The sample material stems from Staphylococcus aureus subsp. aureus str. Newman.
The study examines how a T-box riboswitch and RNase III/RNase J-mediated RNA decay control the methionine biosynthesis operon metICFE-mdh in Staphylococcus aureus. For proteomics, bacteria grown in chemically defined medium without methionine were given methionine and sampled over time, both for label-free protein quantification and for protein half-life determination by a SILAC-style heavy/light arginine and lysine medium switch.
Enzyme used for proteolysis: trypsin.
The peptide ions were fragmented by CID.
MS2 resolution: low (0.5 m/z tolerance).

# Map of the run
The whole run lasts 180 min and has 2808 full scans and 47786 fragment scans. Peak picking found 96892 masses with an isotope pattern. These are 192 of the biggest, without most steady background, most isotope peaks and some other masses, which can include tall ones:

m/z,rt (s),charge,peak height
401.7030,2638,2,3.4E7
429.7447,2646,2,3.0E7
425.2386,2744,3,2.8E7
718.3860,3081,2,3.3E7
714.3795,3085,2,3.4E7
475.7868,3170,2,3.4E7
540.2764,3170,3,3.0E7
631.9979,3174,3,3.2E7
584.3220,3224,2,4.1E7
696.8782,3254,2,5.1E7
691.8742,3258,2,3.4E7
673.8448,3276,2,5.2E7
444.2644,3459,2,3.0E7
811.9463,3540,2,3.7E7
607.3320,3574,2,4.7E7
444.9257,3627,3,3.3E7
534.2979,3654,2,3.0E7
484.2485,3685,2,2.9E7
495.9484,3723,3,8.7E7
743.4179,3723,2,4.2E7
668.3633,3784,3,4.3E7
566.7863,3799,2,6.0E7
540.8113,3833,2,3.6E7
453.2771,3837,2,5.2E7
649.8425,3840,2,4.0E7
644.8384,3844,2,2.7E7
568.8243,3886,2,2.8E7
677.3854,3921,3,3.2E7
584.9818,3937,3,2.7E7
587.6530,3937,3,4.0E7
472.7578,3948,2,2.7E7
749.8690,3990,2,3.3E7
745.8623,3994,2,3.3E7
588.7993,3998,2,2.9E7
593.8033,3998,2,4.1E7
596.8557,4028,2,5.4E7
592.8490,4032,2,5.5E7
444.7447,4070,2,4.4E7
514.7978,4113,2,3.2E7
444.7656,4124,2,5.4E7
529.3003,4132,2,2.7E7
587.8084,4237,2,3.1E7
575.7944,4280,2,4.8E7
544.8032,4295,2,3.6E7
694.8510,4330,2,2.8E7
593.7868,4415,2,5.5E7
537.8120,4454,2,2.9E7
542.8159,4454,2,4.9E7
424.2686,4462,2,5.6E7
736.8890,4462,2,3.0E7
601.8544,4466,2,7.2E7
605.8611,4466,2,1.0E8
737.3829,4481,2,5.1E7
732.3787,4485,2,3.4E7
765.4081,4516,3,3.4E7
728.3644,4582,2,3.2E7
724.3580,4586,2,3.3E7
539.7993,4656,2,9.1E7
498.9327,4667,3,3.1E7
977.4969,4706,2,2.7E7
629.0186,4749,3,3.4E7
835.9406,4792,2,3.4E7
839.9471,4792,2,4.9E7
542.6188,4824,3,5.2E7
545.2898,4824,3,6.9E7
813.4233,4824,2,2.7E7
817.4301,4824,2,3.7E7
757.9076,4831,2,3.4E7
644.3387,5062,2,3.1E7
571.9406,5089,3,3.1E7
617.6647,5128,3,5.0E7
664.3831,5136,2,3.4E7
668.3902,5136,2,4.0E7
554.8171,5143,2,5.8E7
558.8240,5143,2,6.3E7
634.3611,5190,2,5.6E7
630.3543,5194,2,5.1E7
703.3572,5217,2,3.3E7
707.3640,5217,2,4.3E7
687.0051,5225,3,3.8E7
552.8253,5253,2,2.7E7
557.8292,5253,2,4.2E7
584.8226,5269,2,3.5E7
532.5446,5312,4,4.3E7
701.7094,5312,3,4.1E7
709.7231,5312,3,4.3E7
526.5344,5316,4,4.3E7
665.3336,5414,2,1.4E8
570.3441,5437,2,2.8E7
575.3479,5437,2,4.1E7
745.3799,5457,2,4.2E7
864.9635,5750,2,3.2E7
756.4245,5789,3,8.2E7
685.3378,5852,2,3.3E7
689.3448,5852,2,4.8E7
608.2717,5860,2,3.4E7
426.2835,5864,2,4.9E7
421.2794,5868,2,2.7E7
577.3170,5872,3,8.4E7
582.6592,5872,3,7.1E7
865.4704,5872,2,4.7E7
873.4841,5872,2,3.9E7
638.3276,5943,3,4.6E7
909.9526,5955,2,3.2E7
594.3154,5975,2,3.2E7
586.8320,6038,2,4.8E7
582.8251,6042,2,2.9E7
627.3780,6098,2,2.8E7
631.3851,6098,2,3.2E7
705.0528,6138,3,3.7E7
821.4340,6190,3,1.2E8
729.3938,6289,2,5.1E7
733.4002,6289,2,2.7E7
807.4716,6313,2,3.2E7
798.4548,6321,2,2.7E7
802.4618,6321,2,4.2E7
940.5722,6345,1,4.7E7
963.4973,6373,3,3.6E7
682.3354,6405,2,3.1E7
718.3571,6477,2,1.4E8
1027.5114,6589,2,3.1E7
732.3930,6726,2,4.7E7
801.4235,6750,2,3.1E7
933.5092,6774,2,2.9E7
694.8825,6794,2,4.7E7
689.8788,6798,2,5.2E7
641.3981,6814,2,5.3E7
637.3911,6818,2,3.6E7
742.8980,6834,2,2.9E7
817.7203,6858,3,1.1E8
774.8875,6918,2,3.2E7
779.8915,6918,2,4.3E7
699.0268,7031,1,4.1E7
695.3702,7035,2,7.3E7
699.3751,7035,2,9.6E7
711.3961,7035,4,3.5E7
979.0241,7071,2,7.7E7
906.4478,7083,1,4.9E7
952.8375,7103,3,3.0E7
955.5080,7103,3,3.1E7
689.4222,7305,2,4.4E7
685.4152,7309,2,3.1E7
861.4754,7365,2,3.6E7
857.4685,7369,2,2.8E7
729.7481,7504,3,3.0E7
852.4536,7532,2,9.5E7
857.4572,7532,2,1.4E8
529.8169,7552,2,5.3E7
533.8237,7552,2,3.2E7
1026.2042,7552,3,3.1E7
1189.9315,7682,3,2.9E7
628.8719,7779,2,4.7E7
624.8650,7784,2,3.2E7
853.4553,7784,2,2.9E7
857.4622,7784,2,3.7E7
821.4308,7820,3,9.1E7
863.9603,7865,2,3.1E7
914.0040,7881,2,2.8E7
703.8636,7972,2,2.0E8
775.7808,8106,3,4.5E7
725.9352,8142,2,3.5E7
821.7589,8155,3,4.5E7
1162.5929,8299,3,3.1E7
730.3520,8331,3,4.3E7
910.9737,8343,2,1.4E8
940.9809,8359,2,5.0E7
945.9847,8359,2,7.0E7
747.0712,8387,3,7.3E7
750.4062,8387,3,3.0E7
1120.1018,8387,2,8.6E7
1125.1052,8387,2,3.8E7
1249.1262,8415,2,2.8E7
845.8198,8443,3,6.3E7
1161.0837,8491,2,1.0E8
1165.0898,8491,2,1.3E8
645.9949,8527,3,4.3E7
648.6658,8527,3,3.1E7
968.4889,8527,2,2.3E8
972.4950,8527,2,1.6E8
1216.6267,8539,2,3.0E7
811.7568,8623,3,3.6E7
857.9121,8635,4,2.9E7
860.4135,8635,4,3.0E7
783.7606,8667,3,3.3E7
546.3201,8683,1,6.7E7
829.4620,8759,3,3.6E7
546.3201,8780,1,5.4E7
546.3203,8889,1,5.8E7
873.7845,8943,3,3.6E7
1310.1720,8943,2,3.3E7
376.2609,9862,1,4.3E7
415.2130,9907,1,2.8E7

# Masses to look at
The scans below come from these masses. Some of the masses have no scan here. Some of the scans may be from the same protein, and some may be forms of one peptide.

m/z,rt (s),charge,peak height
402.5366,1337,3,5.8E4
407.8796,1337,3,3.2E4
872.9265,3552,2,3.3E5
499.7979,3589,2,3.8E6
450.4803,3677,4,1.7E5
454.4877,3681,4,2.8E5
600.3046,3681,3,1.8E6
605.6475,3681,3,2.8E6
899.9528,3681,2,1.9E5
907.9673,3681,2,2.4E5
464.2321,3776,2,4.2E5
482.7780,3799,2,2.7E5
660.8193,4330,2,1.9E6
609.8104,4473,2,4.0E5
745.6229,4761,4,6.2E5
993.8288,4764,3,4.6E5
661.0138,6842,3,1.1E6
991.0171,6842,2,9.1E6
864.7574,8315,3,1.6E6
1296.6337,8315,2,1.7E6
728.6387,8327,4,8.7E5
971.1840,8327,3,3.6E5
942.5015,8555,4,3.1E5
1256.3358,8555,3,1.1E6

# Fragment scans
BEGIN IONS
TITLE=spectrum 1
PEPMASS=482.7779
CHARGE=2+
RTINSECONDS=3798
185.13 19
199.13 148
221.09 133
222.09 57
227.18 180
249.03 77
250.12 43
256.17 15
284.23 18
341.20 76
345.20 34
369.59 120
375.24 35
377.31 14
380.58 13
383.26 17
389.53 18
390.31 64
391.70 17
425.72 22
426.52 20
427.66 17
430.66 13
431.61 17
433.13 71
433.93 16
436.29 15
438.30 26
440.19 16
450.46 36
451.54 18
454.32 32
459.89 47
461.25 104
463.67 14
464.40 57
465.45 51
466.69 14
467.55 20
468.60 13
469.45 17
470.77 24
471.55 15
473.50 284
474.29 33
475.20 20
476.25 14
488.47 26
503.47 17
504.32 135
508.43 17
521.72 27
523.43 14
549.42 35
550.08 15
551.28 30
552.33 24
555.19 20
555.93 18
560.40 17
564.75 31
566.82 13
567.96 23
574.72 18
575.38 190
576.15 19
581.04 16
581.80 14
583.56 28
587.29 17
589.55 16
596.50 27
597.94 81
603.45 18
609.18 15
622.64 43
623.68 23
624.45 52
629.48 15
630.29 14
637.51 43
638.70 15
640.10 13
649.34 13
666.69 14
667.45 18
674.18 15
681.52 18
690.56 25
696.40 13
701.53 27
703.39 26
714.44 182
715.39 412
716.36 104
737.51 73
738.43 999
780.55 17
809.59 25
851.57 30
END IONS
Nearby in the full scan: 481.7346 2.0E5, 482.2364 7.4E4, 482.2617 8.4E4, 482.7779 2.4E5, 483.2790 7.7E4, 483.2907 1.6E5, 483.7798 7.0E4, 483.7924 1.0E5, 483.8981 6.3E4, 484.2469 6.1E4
Best hit: LLYAYGVR[Label:13C(6)15N(4)]
Confidence: confident
Also possible: none in contention
Protein: NADP-dependent malic enzyme (maeB, A0A380ELF0)
Peaks accounted for: a2 at 199.13, b2 at 227.18, y3 at 341.20, y6²⁺ at 369.59, b3 at 390.31, b4 at 461.25, y4 at 504.32, y5 at 575.38, b5 at 624.45, y6 at 738.43, y7 at 851.57

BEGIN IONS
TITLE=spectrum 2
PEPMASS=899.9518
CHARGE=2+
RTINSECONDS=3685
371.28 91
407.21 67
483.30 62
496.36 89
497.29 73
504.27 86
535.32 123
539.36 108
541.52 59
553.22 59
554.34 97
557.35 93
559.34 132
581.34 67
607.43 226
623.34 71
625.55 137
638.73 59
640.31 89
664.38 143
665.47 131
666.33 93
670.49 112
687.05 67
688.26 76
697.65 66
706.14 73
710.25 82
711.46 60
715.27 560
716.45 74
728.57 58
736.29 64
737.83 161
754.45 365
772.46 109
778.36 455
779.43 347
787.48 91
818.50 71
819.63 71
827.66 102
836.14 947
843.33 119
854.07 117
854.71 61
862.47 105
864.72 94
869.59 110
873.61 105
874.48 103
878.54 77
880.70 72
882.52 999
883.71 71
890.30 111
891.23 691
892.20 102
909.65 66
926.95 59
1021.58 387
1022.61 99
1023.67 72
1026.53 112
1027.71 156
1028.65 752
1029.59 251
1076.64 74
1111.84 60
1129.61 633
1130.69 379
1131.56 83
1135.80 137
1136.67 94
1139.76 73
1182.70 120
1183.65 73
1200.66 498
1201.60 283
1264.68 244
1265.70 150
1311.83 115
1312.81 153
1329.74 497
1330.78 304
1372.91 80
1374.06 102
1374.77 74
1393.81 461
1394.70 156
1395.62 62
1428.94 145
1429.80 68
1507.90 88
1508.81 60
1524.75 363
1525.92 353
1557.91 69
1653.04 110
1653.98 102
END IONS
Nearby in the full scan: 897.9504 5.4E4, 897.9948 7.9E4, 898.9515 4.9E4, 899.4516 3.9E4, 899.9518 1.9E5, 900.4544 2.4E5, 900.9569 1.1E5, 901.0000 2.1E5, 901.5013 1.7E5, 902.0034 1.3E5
Best hit: GALEVEATHINEEMKK
Confidence: confident
Also possible: none in contention
Protein: NADP-dependent malic enzyme (maeB, A0A380ELF0)
Peaks accounted for: b4 at 371.28, y4 at 535.32, b6-H2O at 581.34, y5 at 664.38, b7 at 670.49, y12²⁺ at 715.27, y6 at 778.36, y14²⁺ at 836.14, precursor-H2O²⁺ at 891.23, b10 at 1021.58, b10 iso1 at 1022.61, y8 at 1028.65, y8 iso1 at 1029.59, y9 at 1129.61, y9 iso1 at 1130.69, y10 at 1200.66, y10 iso1 at 1201.60, b12 at 1264.68, b12 iso1 at 1265.70, y11 at 1329.74, y11 iso1 at 1330.78, b13 at 1393.81, b13 iso1 at 1394.70, b14 at 1524.75, b14 iso1 at 1525.92, y13 at 1557.91

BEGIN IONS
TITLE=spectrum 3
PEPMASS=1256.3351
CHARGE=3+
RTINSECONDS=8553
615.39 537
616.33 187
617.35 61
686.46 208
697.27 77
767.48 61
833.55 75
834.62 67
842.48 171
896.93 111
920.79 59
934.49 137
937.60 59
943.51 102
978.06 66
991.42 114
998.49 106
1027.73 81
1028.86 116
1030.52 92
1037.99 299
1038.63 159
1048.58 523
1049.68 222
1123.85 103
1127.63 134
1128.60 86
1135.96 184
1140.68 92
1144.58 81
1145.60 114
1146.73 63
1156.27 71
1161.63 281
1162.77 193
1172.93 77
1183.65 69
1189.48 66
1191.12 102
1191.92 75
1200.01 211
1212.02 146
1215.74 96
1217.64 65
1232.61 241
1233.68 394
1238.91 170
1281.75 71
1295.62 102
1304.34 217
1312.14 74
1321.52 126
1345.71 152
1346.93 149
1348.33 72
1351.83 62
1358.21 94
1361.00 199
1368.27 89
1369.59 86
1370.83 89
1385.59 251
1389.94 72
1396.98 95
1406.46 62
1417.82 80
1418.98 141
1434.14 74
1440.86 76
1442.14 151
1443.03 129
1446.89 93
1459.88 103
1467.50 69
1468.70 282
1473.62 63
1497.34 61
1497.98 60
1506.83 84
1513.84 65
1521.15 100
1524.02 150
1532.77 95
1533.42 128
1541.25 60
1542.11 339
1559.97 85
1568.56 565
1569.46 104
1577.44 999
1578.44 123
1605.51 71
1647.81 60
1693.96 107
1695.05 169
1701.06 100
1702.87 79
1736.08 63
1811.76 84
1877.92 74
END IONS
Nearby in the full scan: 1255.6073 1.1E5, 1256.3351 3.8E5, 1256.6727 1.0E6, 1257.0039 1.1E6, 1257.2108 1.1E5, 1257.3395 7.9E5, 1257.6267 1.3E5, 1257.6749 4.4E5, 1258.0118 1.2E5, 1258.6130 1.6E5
Best hit: ALNDETLQIELEKPVPYINQLLALNTFAPQNEK
Confidence: fairly confident
Also possible: none in contention
Protein: Uncharacterized protein (NWMN_0860, A0A0H3K7T7)
Peaks accounted for: y5 at 615.39, y5 iso1 at 616.33, y6 at 686.46, y7 at 833.55, y8 at 934.49, b9 at 998.49, y9-H2O at 1030.52, y9 at 1048.58, y9 iso1 at 1049.68, b10 at 1127.63, b10 iso1 at 1128.60, y20²⁺ at 1135.96, y10-NH3 at 1144.58, y10 at 1161.63, y10 iso1 at 1162.77, y21²⁺ at 1200.01, b21²⁺ at 1212.02, y11 at 1232.61, y12 at 1345.71, b12 at 1369.59, y24²⁺ at 1385.59, y13-H2O at 1440.86, y25²⁺ at 1442.14, b15 at 1693.96, y15 at 1701.06

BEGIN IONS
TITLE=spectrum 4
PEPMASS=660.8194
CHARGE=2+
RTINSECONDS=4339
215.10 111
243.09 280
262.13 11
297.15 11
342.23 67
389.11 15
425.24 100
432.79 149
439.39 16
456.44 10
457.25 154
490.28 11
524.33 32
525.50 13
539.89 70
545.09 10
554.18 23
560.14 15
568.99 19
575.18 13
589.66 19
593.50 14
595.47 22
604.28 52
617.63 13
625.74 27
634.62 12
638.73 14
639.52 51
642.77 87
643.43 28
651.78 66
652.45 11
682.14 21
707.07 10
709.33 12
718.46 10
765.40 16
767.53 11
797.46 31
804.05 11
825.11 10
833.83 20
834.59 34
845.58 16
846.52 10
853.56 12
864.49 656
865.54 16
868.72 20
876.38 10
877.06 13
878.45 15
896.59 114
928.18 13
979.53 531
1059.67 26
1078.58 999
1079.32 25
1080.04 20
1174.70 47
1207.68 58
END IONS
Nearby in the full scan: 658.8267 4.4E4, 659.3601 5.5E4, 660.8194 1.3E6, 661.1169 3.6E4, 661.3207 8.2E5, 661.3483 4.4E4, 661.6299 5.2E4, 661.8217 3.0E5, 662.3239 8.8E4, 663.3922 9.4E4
Best hit: IEVDPQDVYDK
Confidence: confident
Also possible: none in contention
Protein: NADP-dependent malic enzyme (maeB, A0A380ELF0)
Peaks accounted for: a2 at 215.10, b2 at 243.09, b3 at 342.23, y3 at 425.24, y7²⁺ at 432.79, b4 at 457.25, y4 at 524.33, y4 iso1 at 525.50, y9²⁺ at 539.89, b5 at 554.18, y10-H2O²⁺ at 595.47, y10²⁺ at 604.28, y5 at 639.52, precursor-H2O²⁺ at 651.78, b7 at 797.46, y7 at 864.49, y7 iso1 at 865.54, b8 at 896.59, y8 at 979.53, b9 at 1059.67, y9 at 1078.58, b10 at 1174.70, y10 at 1207.68

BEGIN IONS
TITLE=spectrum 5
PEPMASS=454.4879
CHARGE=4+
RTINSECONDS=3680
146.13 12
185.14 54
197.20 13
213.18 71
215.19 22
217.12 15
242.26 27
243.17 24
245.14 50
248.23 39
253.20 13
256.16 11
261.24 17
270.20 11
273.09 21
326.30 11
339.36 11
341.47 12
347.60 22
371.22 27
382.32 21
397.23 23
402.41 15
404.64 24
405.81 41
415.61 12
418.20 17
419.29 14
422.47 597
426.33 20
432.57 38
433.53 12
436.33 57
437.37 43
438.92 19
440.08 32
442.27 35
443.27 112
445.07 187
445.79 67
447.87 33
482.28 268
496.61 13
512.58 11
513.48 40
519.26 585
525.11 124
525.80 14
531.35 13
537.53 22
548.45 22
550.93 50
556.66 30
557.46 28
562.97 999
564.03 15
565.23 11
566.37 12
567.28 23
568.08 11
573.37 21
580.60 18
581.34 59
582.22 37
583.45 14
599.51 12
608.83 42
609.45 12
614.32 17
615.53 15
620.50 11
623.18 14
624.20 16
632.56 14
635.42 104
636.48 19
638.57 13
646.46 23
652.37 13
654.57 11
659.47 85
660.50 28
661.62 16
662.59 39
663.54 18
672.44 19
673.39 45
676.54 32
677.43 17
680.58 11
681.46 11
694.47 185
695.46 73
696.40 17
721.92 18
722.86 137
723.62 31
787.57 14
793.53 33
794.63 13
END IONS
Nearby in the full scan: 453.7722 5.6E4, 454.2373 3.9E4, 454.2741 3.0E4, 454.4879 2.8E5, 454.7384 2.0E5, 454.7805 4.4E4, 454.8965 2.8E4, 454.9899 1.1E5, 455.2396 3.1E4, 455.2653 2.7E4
Best hit: GALEVEATHINEEMK[Label:13C(6)15N(2)]K[Label:13C(6)15N(2)]
Confidence: confident
Also possible: none in contention
Protein: NADP-dependent malic enzyme (maeB, A0A380ELF0)
Peaks accounted for: b3 at 242.26, b4 at 371.22, y3 at 422.47, y11-H2O³⁺ at 443.27, y12³⁺ at 482.28, y14³⁺ at 562.97, y9²⁺ at 573.37, y10²⁺ at 608.83, y11²⁺ at 673.39, y12²⁺ at 722.86

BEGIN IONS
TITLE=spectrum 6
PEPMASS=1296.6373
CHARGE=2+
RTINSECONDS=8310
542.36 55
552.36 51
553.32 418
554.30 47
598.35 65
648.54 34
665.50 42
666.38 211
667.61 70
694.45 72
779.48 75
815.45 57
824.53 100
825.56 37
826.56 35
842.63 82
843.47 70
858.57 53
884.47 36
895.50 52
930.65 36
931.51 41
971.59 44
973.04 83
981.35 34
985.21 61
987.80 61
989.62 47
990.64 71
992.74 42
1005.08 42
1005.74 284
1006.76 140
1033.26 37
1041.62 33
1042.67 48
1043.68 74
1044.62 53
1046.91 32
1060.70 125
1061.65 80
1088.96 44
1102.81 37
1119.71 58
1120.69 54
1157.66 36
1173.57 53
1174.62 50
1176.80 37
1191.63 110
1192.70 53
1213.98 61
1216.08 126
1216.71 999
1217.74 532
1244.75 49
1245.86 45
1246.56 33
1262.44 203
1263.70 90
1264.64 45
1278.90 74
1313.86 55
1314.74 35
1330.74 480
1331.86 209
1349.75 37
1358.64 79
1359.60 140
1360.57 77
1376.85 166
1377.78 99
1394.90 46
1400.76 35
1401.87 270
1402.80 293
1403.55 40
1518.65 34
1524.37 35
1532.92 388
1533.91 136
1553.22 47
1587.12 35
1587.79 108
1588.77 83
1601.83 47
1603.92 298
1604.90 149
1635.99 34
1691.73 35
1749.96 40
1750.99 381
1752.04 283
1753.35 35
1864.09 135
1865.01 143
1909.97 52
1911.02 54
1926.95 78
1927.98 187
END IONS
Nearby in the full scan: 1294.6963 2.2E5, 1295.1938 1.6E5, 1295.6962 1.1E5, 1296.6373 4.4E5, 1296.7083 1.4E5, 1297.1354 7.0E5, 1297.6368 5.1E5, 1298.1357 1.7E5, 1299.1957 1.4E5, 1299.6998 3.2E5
Best hit: SMADNPIIFAMANPNPEIIPDDAK[Label:13C(6)15N(2)]
Confidence: confident
Also possible: none in contention
Protein: NADP-dependent malic enzyme (maeB, A0A380ELF0)
Peaks accounted for: y5 at 553.32, y5 iso1 at 554.30, b6-H2O at 598.35, y6-H2O at 648.54, y6 at 666.38, y7 at 779.48, b8-H2O at 824.53, b8 at 842.63, b9-H2O at 971.59, b9 at 989.62, y9 at 1005.74, y9 iso1 at 1006.76, b10-H2O at 1042.67, b10-NH3 at 1043.68, b10-NH3 iso1 at 1044.62, b10 at 1060.70, b10 iso1 at 1061.65, y10 at 1119.71, b11-H2O at 1173.57, b11 at 1191.63, b11 iso1 at 1192.70, y11 at 1216.71, y11 iso1 at 1217.74, b12-H2O at 1244.75, b12-H2O iso1 at 1245.86, y12-NH3 at 1313.86, y12-NH3 iso1 at 1314.74, y12 at 1330.74, y12 iso1 at 1331.86, b13-H2O at 1358.64, b13-NH3 at 1359.60, b13-NH3 iso1 at 1360.57, b13 at 1376.85, b13 iso1 at 1377.78, y13 at 1401.87, y13 iso1 at 1402.80, y14 at 1532.92, y14 iso1 at 1533.91, b15 at 1587.79, b15 iso1 at 1588.77, y15 at 1603.92, y15 iso1 at 1604.90, y16 at 1750.99, y16 iso1 at 1752.04, y17 at 1864.09, y17 iso1 at 1865.01, b18-NH3 at 1909.97, b18-NH3 iso1 at 1911.02, b18 at 1926.95

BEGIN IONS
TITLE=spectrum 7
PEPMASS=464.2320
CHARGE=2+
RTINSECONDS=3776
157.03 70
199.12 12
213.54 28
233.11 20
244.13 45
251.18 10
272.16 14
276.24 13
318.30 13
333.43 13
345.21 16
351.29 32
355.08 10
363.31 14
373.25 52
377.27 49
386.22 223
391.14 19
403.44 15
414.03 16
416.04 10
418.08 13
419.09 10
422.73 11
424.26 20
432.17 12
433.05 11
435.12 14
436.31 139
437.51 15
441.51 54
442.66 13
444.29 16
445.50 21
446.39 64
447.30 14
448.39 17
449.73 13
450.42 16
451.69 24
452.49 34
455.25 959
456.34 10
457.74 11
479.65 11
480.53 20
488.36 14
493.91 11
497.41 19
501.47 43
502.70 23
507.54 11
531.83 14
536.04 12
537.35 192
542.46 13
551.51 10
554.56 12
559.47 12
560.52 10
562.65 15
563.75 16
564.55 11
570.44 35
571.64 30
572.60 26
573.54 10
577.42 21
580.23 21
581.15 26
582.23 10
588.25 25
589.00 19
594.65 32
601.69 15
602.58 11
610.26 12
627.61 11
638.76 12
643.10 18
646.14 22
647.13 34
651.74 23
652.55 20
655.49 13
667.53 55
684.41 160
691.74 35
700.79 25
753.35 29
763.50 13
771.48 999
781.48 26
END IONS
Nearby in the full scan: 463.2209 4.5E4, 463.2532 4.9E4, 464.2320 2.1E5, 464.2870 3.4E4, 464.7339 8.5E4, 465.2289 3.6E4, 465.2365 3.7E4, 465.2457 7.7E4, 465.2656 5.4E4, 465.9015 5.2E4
Best hit: GVSFGEGFK
Confidence: confident
Also possible: none in contention
Protein: Chorismate synthase (aroC, A6QH17)
Peaks accounted for: b3 at 244.13, y3 at 351.29, b4-H2O at 373.25, y7²⁺ at 386.22, precursor-H2O²⁺ at 455.25, y5 at 537.35, b6 at 577.42, y6 at 684.41, y7 at 771.48, b8 at 781.48

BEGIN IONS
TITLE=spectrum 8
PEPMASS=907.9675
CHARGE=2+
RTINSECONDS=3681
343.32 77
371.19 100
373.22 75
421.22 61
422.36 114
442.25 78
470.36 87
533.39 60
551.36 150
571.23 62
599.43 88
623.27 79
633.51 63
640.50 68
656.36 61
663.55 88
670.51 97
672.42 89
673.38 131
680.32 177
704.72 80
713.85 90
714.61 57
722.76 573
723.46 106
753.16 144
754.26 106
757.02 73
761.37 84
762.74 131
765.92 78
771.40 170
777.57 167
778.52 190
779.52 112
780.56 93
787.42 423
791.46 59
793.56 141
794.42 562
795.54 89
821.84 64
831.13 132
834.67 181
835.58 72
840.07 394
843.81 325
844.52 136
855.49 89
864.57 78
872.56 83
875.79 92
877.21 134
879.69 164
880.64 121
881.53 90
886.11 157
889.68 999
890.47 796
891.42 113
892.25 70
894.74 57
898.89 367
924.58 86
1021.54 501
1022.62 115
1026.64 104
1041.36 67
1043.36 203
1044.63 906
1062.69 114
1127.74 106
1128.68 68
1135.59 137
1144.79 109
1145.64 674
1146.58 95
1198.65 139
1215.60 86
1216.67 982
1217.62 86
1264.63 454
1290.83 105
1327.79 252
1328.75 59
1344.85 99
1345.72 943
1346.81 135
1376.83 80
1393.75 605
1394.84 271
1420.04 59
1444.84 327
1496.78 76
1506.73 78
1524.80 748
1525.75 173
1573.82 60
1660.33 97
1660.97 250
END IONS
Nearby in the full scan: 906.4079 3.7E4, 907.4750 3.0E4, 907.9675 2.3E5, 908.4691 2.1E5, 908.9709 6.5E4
The same neutral mass as scan 5, in a different charge state and at about the same time. Recurring here: scan 5's b4, y3, y11²⁺ and y12²⁺.
Best hit: GALEVEATHINEEMK[Label:13C(6)15N(2)]K[Label:13C(6)15N(2)]
Confidence: confident
Also possible: none in contention
Protein: NADP-dependent malic enzyme (maeB, A0A380ELF0)
Peaks accounted for: a4 at 343.32, b4 at 371.19, y3 at 422.36, a5 at 442.25, b5 at 470.36, y4-H2O at 533.39, y4 at 551.36, a6 at 571.23, b6 at 599.43, b7 at 670.51, y11²⁺ at 673.38, y5 at 680.32, y12²⁺ at 722.76, b8 at 771.40, y13²⁺ at 787.42, y6 at 794.42, y6 iso1 at 795.54, b15²⁺ at 831.13, y14²⁺ at 843.81, y15²⁺ at 879.69, precursor-H2O²⁺ at 898.89, b10 at 1021.54, b10 iso1 at 1022.62, y8 at 1044.63, b11 at 1135.59, y9 at 1145.64, y9 iso1 at 1146.58, y10-H2O at 1198.65, y10 at 1216.67, y10 iso1 at 1217.62, b12 at 1264.63, y11 at 1345.72, y11 iso1 at 1346.81, b13 at 1393.75, b13 iso1 at 1394.84, y12 at 1444.84, a14 at 1496.78, b14-H2O at 1506.73, b14 at 1524.80, b14 iso1 at 1525.75, y13 at 1573.82, b15 at 1660.97

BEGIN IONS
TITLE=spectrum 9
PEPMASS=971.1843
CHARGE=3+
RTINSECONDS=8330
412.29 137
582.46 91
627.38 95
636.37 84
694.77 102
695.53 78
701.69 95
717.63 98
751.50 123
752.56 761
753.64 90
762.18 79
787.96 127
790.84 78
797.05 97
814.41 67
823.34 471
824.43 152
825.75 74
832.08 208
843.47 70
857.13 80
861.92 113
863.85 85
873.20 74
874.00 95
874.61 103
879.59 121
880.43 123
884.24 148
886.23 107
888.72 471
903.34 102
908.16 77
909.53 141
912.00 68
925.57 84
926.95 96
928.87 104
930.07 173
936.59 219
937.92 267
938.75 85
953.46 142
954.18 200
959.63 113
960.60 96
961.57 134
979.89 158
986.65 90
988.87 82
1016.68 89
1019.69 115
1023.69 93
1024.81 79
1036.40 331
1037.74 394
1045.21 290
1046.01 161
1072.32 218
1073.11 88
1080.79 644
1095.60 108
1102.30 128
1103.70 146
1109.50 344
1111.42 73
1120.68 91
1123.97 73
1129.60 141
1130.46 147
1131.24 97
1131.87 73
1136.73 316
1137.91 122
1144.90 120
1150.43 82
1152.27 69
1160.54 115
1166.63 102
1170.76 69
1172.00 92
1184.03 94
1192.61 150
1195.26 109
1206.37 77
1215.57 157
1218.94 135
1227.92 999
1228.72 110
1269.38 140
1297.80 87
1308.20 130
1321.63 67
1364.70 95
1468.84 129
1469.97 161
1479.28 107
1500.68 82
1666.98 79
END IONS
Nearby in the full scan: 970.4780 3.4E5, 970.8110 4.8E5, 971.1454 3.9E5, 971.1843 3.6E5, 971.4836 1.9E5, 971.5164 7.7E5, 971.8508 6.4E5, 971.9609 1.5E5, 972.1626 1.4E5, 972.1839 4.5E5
Best hit: ETNIPVFHDDQHGTAIVTLAGLVNALR[Label:13C(6)15N(4)]
Confidence: confident
Also possible: none in contention
Protein: NADP-dependent malic enzyme (maeB, A0A380ELF0)
Peaks accounted for: y8²⁺ at 412.29, y5 at 582.46, b6-H2O at 636.37, b12²⁺ at 717.63, y7 at 752.56, y7 iso1 at 753.64, y8 at 823.34, y8 iso1 at 824.43, b15²⁺ at 832.08, b16-H2O²⁺ at 879.59, b16²⁺ at 888.72, y18²⁺ at 930.07, y9 at 936.59, b17²⁺ at 937.92, b18²⁺ at 988.87, y10-H2O at 1019.69, y10 at 1037.74, b19²⁺ at 1045.21, b20²⁺ at 1080.79, b21²⁺ at 1109.50, y21²⁺ at 1129.60, y11 at 1136.73, y11 iso1 at 1137.91, b23-H2O²⁺ at 1206.37, y23²⁺ at 1227.92, b26²⁺ at 1364.70

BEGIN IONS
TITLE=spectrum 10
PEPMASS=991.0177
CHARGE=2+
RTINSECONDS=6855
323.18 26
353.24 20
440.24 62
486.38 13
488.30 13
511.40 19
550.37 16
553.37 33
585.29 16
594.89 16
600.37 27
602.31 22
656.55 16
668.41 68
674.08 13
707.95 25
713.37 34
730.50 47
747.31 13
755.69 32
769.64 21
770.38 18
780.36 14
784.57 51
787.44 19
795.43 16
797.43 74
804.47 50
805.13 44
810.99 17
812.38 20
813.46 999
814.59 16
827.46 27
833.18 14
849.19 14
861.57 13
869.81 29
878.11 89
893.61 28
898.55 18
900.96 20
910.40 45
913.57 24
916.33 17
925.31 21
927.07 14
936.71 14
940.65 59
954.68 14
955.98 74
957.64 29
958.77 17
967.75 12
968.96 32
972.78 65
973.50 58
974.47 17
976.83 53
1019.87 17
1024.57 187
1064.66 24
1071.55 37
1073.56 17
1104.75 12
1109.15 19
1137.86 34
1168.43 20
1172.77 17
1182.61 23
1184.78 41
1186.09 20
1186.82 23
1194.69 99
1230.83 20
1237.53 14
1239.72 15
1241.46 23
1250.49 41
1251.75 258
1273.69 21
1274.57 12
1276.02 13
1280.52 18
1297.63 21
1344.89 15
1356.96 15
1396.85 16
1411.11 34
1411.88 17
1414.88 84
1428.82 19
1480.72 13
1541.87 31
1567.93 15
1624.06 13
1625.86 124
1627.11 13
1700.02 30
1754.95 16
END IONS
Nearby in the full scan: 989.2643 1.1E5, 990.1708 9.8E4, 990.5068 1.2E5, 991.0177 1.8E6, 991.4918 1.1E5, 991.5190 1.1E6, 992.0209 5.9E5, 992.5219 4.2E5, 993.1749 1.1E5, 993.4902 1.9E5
Best hit: LLEPNYGGINLEDISAPR[Label:13C(6)15N(4)]
Confidence: confident
Also possible: none in contention
Protein: NADP-dependent malic enzyme (maeB, A0A380ELF0)
Peaks accounted for: y4 at 440.24, y5 at 553.37, y6 at 668.41, y13²⁺ at 707.95, b6-NH3 at 713.37, b6 at 730.50, y7 at 797.43, y15-H2O²⁺ at 804.47, y15²⁺ at 813.46, b8-NH3 at 827.46, y16²⁺ at 878.11, y8 at 910.40, b9-NH3 at 940.65, b9 at 957.64, b9 iso1 at 958.77, y9 at 1024.57, b10 at 1071.55, b11 at 1184.78, y11 at 1194.69, y12 at 1251.75, y13 at 1414.88, b14 at 1541.87, y15 at 1625.86, b16 at 1700.02

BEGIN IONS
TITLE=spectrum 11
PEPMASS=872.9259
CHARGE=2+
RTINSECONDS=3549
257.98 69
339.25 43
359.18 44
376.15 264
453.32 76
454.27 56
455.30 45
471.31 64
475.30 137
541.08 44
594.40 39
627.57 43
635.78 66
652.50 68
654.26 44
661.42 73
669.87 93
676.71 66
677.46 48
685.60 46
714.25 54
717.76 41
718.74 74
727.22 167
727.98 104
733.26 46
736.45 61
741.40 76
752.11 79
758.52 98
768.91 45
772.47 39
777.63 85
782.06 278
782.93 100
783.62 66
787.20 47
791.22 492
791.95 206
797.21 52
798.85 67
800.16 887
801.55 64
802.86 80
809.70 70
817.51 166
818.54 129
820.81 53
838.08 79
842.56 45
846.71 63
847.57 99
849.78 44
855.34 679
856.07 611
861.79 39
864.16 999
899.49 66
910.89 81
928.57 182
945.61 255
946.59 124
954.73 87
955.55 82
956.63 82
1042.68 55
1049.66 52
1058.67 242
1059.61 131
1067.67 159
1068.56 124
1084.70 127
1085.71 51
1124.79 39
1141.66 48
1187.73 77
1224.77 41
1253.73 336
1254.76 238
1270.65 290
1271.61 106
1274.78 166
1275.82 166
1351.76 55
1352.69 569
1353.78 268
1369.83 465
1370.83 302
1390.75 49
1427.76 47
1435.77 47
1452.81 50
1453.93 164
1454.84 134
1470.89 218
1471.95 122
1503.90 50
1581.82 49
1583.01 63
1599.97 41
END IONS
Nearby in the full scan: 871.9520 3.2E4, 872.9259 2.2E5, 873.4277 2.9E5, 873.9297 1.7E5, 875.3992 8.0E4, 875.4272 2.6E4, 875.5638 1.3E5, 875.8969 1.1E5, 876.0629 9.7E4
Best hit: QNLDSEIQRGEVTQQ
Confidence: confident
Also possible: none in contention
Protein: Uncharacterized protein (NWMN_2484, A0A0H3KJ09)
Peaks accounted for: b3-NH3 at 339.25, y3-NH3 at 359.18, y3 at 376.15, b4-H2O at 453.32, b4 at 471.31, y4 at 475.30, y10²⁺ at 594.40, y6 at 661.42, y13²⁺ at 752.11, a7 at 772.47, b14²⁺ or y14-H2O²⁺ at 800.16, y7 at 817.51, precursor-H2O²⁺ at 864.16, b8 at 928.57, y8 at 945.61, y8 iso1 at 946.59, y9 at 1058.67, y9 iso1 at 1059.61, b9-NH3 at 1067.67, b9-NH3 iso1 at 1068.56, b9 at 1084.70, b9 iso1 at 1085.71, b10 at 1141.66, y10 at 1187.73, b11-NH3 at 1253.73, b11-NH3 iso1 at 1254.76, b11 at 1270.65, b11 iso1 at 1271.61, y11 at 1274.78, y11 iso1 at 1275.82, b12-H2O at 1351.76, b12-NH3 at 1352.69, b12-NH3 iso1 at 1353.78, b12 at 1369.83, b12 iso1 at 1370.83, b13-H2O at 1452.81, b13 at 1470.89, b13 iso1 at 1471.95, b14-NH3 at 1581.82, y14-NH3 at 1599.97

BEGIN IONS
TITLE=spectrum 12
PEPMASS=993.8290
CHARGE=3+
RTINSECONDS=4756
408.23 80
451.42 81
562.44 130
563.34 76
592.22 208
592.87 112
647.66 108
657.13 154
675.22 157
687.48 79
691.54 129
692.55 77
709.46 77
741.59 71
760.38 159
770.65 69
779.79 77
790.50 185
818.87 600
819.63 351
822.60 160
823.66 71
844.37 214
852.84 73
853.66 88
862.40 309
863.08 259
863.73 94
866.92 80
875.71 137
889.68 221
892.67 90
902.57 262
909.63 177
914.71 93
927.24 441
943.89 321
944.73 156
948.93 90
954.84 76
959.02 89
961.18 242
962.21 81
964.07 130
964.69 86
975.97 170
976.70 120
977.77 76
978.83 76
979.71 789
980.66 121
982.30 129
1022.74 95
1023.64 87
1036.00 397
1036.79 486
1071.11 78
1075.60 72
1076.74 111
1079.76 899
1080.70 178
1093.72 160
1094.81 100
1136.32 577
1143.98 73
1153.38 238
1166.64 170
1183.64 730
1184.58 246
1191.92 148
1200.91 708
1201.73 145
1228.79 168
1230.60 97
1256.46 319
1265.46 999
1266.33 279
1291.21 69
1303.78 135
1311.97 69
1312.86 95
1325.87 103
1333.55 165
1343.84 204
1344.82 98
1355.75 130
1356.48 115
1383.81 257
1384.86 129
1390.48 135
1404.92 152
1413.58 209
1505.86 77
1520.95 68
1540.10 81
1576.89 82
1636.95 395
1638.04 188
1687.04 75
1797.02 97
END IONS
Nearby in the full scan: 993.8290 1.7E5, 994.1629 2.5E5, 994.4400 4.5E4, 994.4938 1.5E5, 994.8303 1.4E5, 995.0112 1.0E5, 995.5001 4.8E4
Best hit: VTNK[Label:13C(6)15N(2)]EELSLAYSPGVAEPC[Carbamidomethyl]K[Label:13C(6)15N(2)]DIYEDK[Label:13C(6)15N(2)]
Confidence: confident
Also possible: none in contention
Protein: NADP-dependent malic enzyme (maeB, A0A380ELF0)
Peaks accounted for: b4 at 451.42, y4 at 562.44, y10²⁺ at 657.13, y5 at 675.22, b6 at 709.46, y13²⁺ at 770.65, y6 at 790.50, y14²⁺ at 818.87, b7 at 822.60, b7 iso1 at 823.66, y15-H2O²⁺ at 853.66, y15²⁺ at 862.40, b8 at 909.63, y24³⁺ at 927.24, y16²⁺ at 943.89, y25³⁺ at 961.18, y17²⁺ at 979.71, b9 at 1022.74, y18²⁺ at 1036.00, b10-H2O at 1075.60, b10-NH3 at 1076.74, y19²⁺ at 1079.76, b10 at 1093.72, b10 iso1 at 1094.81, y20²⁺ at 1136.32, b21²⁺ at 1153.38, y9-NH3 at 1166.64, y9 at 1183.64, y9 iso1 at 1184.58, y21²⁺ at 1200.91, a11 at 1228.79, y22²⁺ at 1265.46, b23²⁺ at 1291.21, y10 at 1312.86, b12-H2O at 1325.87, y23²⁺ at 1333.55, b12 at 1343.84, b12 iso1 at 1344.82, b24²⁺ at 1355.75, y11 at 1383.81, y11 iso1 at 1384.86, y24²⁺ at 1390.48, b25²⁺ at 1413.58, y14 at 1636.95, y14 iso1 at 1638.04, b17 at 1797.02

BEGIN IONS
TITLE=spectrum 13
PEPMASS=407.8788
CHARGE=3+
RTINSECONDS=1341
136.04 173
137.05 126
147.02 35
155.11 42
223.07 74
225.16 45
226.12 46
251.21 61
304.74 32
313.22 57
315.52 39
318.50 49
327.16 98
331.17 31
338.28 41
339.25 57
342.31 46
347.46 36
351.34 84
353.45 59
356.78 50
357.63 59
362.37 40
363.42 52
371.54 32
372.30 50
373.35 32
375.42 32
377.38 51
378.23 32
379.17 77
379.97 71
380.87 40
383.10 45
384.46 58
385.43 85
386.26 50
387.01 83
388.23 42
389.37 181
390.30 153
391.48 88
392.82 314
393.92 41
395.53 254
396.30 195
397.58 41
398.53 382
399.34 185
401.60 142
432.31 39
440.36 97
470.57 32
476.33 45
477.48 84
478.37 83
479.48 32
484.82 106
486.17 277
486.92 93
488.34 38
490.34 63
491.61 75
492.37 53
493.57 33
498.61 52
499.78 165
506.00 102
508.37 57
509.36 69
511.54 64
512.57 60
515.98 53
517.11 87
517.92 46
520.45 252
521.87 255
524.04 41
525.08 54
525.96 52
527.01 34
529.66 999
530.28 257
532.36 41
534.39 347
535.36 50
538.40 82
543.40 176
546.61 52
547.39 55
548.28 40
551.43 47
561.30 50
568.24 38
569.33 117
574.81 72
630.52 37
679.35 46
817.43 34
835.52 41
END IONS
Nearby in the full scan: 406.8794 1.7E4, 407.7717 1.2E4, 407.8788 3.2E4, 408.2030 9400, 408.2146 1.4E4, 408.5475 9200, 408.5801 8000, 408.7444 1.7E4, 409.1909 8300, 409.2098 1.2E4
Best hit: YSK[Label:13C(6)15N(2)]EHEWVK[Label:13C(6)15N(2)]
Confidence: confident
Also possible: none in contention
Protein: Glycine cleavage system H protein (gcvH, A6QFB6)
Peaks accounted for: Imm-Y at 136.04, y1 at 155.11, b2 at 251.21, b5²⁺ at 327.16, y3 at 440.36, y7-H2O²⁺ at 477.48, b7²⁺ at 484.82, y7²⁺ at 486.17, y8²⁺ at 529.66, b8²⁺ at 534.39, y4 at 569.33, y6 at 835.52

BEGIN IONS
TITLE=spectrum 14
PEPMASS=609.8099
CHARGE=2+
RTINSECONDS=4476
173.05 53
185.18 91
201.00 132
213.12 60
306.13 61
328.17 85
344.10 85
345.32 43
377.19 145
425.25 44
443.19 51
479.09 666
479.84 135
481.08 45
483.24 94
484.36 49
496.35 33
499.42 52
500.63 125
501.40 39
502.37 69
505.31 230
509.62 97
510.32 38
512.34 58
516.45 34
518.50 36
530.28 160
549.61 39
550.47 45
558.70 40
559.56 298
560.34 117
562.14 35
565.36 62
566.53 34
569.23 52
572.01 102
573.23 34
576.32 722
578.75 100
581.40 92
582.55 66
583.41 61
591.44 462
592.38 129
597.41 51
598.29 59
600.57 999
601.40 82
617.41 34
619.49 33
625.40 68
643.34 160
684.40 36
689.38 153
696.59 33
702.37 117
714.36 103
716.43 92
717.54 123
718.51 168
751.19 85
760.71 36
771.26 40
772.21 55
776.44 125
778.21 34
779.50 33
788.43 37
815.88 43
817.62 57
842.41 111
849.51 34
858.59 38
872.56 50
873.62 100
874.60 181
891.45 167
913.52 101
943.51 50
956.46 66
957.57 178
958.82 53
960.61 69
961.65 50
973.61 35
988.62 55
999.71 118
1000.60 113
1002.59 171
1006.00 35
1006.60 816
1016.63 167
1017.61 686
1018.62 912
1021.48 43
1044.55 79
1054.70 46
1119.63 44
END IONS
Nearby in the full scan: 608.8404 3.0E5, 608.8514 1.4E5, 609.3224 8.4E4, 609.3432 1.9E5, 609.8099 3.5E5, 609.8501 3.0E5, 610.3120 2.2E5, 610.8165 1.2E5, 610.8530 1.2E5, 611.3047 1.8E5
Best hit: VIDDSIAQAMR
Confidence: confident
Also possible: none in contention
Protein: Chorismate synthase (aroC, A6QH17)
Peaks accounted for: a2 at 185.18, b2 at 213.12, y2 at 306.13, b3 at 328.17, y3 at 377.19, b4-H2O at 425.25, b4 at 443.19, y4 at 505.31, b5-H2O at 512.34, b5 at 530.28, y5 at 576.32, precursor-H2O²⁺ at 600.57, b6-H2O at 625.40, b6 at 643.34, y6 at 689.38, b7 at 714.36, y7 at 776.44, b8 at 842.41, y8 at 891.45, b9 at 913.52, y9 at 1006.60, b10 at 1044.55, y10 at 1119.63

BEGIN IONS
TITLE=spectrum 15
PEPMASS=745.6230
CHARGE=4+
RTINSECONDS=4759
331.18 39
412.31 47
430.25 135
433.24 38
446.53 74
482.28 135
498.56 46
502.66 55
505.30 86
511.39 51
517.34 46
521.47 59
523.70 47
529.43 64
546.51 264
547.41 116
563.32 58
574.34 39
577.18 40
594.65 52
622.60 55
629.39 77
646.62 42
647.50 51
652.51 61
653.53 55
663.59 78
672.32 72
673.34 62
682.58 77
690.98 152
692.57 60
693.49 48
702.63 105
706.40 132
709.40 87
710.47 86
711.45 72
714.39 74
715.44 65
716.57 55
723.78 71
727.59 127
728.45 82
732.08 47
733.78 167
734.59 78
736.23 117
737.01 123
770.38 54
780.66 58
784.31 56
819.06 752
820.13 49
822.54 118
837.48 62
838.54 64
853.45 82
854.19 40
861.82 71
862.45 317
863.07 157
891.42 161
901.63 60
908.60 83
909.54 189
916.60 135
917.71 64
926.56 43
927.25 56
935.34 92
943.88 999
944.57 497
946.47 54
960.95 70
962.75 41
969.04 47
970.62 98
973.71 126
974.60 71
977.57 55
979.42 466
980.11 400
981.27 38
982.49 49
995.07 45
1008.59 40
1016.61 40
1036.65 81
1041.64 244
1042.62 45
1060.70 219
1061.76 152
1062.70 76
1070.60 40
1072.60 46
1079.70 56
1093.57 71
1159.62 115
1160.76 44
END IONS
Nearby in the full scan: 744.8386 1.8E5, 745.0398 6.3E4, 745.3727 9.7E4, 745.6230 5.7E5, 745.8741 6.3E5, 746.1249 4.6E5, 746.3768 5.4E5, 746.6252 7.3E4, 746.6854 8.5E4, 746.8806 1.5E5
Same neutral mass as scan 12, in a different charge state and at about the same time. The peaks in common include that scan's b6, b7, b8, b10, y14²⁺, y15²⁺, y16²⁺ and y17²⁺.
Best hit: VTNK[Label:13C(6)15N(2)]EELSLAYSPGVAEPC[Carbamidomethyl]K[Label:13C(6)15N(2)]DIYEDK[Label:13C(6)15N(2)]
Confidence: fairly confident
Also possible: none in contention
Protein: NADP-dependent malic enzyme (maeB, A0A380ELF0)
Peaks accounted for: y14³⁺ at 546.51, b6 at 709.40, y14²⁺ at 819.06, b7 at 822.54, y15-H2O²⁺ at 853.45, y15²⁺ at 862.45, b8-H2O at 891.42, b8 at 909.54, y7 at 926.56, y16²⁺ at 943.88, y17-H2O²⁺ at 970.62, y17²⁺ at 979.42, b10 at 1093.57

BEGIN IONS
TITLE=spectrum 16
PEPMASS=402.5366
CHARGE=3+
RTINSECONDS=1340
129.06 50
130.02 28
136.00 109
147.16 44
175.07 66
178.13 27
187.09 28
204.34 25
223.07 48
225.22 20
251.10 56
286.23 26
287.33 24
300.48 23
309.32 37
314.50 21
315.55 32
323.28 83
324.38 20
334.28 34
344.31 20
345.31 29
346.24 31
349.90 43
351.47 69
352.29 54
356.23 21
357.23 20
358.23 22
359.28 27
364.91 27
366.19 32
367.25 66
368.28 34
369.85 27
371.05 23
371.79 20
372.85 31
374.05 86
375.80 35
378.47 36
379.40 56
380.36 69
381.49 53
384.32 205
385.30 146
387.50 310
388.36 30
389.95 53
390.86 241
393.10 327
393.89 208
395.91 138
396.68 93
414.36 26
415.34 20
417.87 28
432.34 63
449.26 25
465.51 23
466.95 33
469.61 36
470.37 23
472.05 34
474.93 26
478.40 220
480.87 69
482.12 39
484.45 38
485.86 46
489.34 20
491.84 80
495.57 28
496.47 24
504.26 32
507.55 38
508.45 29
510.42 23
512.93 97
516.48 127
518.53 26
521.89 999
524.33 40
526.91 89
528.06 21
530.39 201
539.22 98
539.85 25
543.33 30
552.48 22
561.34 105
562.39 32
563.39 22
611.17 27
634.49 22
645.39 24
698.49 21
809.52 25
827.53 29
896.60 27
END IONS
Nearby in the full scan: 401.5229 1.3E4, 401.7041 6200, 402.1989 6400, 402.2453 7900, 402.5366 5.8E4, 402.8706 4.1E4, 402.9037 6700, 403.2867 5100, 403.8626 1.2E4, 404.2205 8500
Against scan 13, the neutral mass is about 16.03 Da lighter. Shared peaks include that scan's b2. Shifted by that mass, divided by the ion's charge: that scan's y7²⁺ to 478.40, y8²⁺ to 521.89.
Best hit: YSKEHEWVK
Confidence: confident
Also possible: none in contention
Protein: Glycine cleavage system H protein (gcvH, A6QFB6)
Peaks accounted for: Imm-Y at 136.00, y1 at 147.16, b2 at 251.10, b5²⁺ at 323.28, b6²⁺ at 387.50, y3 at 432.34, y7²⁺ at 478.40, y8-H2O²⁺ at 512.93, y8²⁺ at 521.89, b8²⁺ at 530.39, y4 at 561.34, y4 iso1 at 562.39, b5 at 645.39

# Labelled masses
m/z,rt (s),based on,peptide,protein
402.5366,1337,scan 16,YSKEHEWVK,gcvH
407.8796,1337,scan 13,YSK[Label:13C(6)15N(2)]EHEWVK[Label:13C(6)15N(2)],gcvH
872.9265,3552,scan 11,QNLDSEIQRGEVTQQ,Uncharacterized protein (A0A0H3KJ09)
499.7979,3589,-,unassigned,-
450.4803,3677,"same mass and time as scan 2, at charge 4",GALEVEATHINEEMKK,maeB
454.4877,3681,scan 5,GALEVEATHINEEMK[Label:13C(6)15N(2)]K[Label:13C(6)15N(2)],maeB
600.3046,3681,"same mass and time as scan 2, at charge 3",GALEVEATHINEEMKK,maeB
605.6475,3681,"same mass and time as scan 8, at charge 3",GALEVEATHINEEMK[Label:13C(6)15N(2)]K[Label:13C(6)15N(2)],maeB
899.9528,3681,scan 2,GALEVEATHINEEMKK,maeB
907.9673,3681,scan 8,GALEVEATHINEEMK[Label:13C(6)15N(2)]K[Label:13C(6)15N(2)],maeB
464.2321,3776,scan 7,GVSFGEGFK,aroC
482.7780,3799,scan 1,LLYAYGVR[Label:13C(6)15N(4)],maeB
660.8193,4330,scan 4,IEVDPQDVYDK,maeB
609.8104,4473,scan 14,VIDDSIAQAMR,aroC
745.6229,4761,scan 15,VTNK[Label:13C(6)15N(2)]EELSLAYSPGVAEPC[Carbamidomethyl]K[Label:13C(6)15N(2)]DIYEDK[Label:13C(6)15N(2)],maeB
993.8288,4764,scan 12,VTNK[Label:13C(6)15N(2)]EELSLAYSPGVAEPC[Carbamidomethyl]K[Label:13C(6)15N(2)]DIYEDK[Label:13C(6)15N(2)],maeB
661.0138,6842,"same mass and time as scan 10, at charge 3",LLEPNYGGINLEDISAPR[Label:13C(6)15N(4)],maeB
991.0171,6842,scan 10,LLEPNYGGINLEDISAPR[Label:13C(6)15N(4)],maeB
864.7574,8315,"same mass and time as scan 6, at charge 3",SMADNPIIFAMANPNPEIIPDDAK[Label:13C(6)15N(2)],maeB
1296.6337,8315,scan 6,SMADNPIIFAMANPNPEIIPDDAK[Label:13C(6)15N(2)],maeB
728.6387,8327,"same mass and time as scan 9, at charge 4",ETNIPVFHDDQHGTAIVTLAGLVNALR[Label:13C(6)15N(4)],maeB
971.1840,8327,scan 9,ETNIPVFHDDQHGTAIVTLAGLVNALR[Label:13C(6)15N(4)],maeB
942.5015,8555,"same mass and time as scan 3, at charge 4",ALNDETLQIELEKPVPYINQLLALNTFAPQNEK,Uncharacterized protein (A0A0H3K7T7)
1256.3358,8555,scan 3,ALNDETLQIELEKPVPYINQLLALNTFAPQNEK,Uncharacterized protein (A0A0H3K7T7)

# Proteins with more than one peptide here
- Scans 1, 2, 4, 5, 6, 8, 9, 10, 12 and 15: 7 peptides of NADP-dependent malic enzyme (maeB, A0A380ELF0). These scans cover residues 45-70, 141-158, 169-195, 221-228, 293-316, 346-361 and 410-420 of its 428 residues.
- Scans 7 and 14: 2 peptides of Chorismate synthase (aroC, A6QH17). These scans cover residues 191-201 and 255-263 of its 388 residues.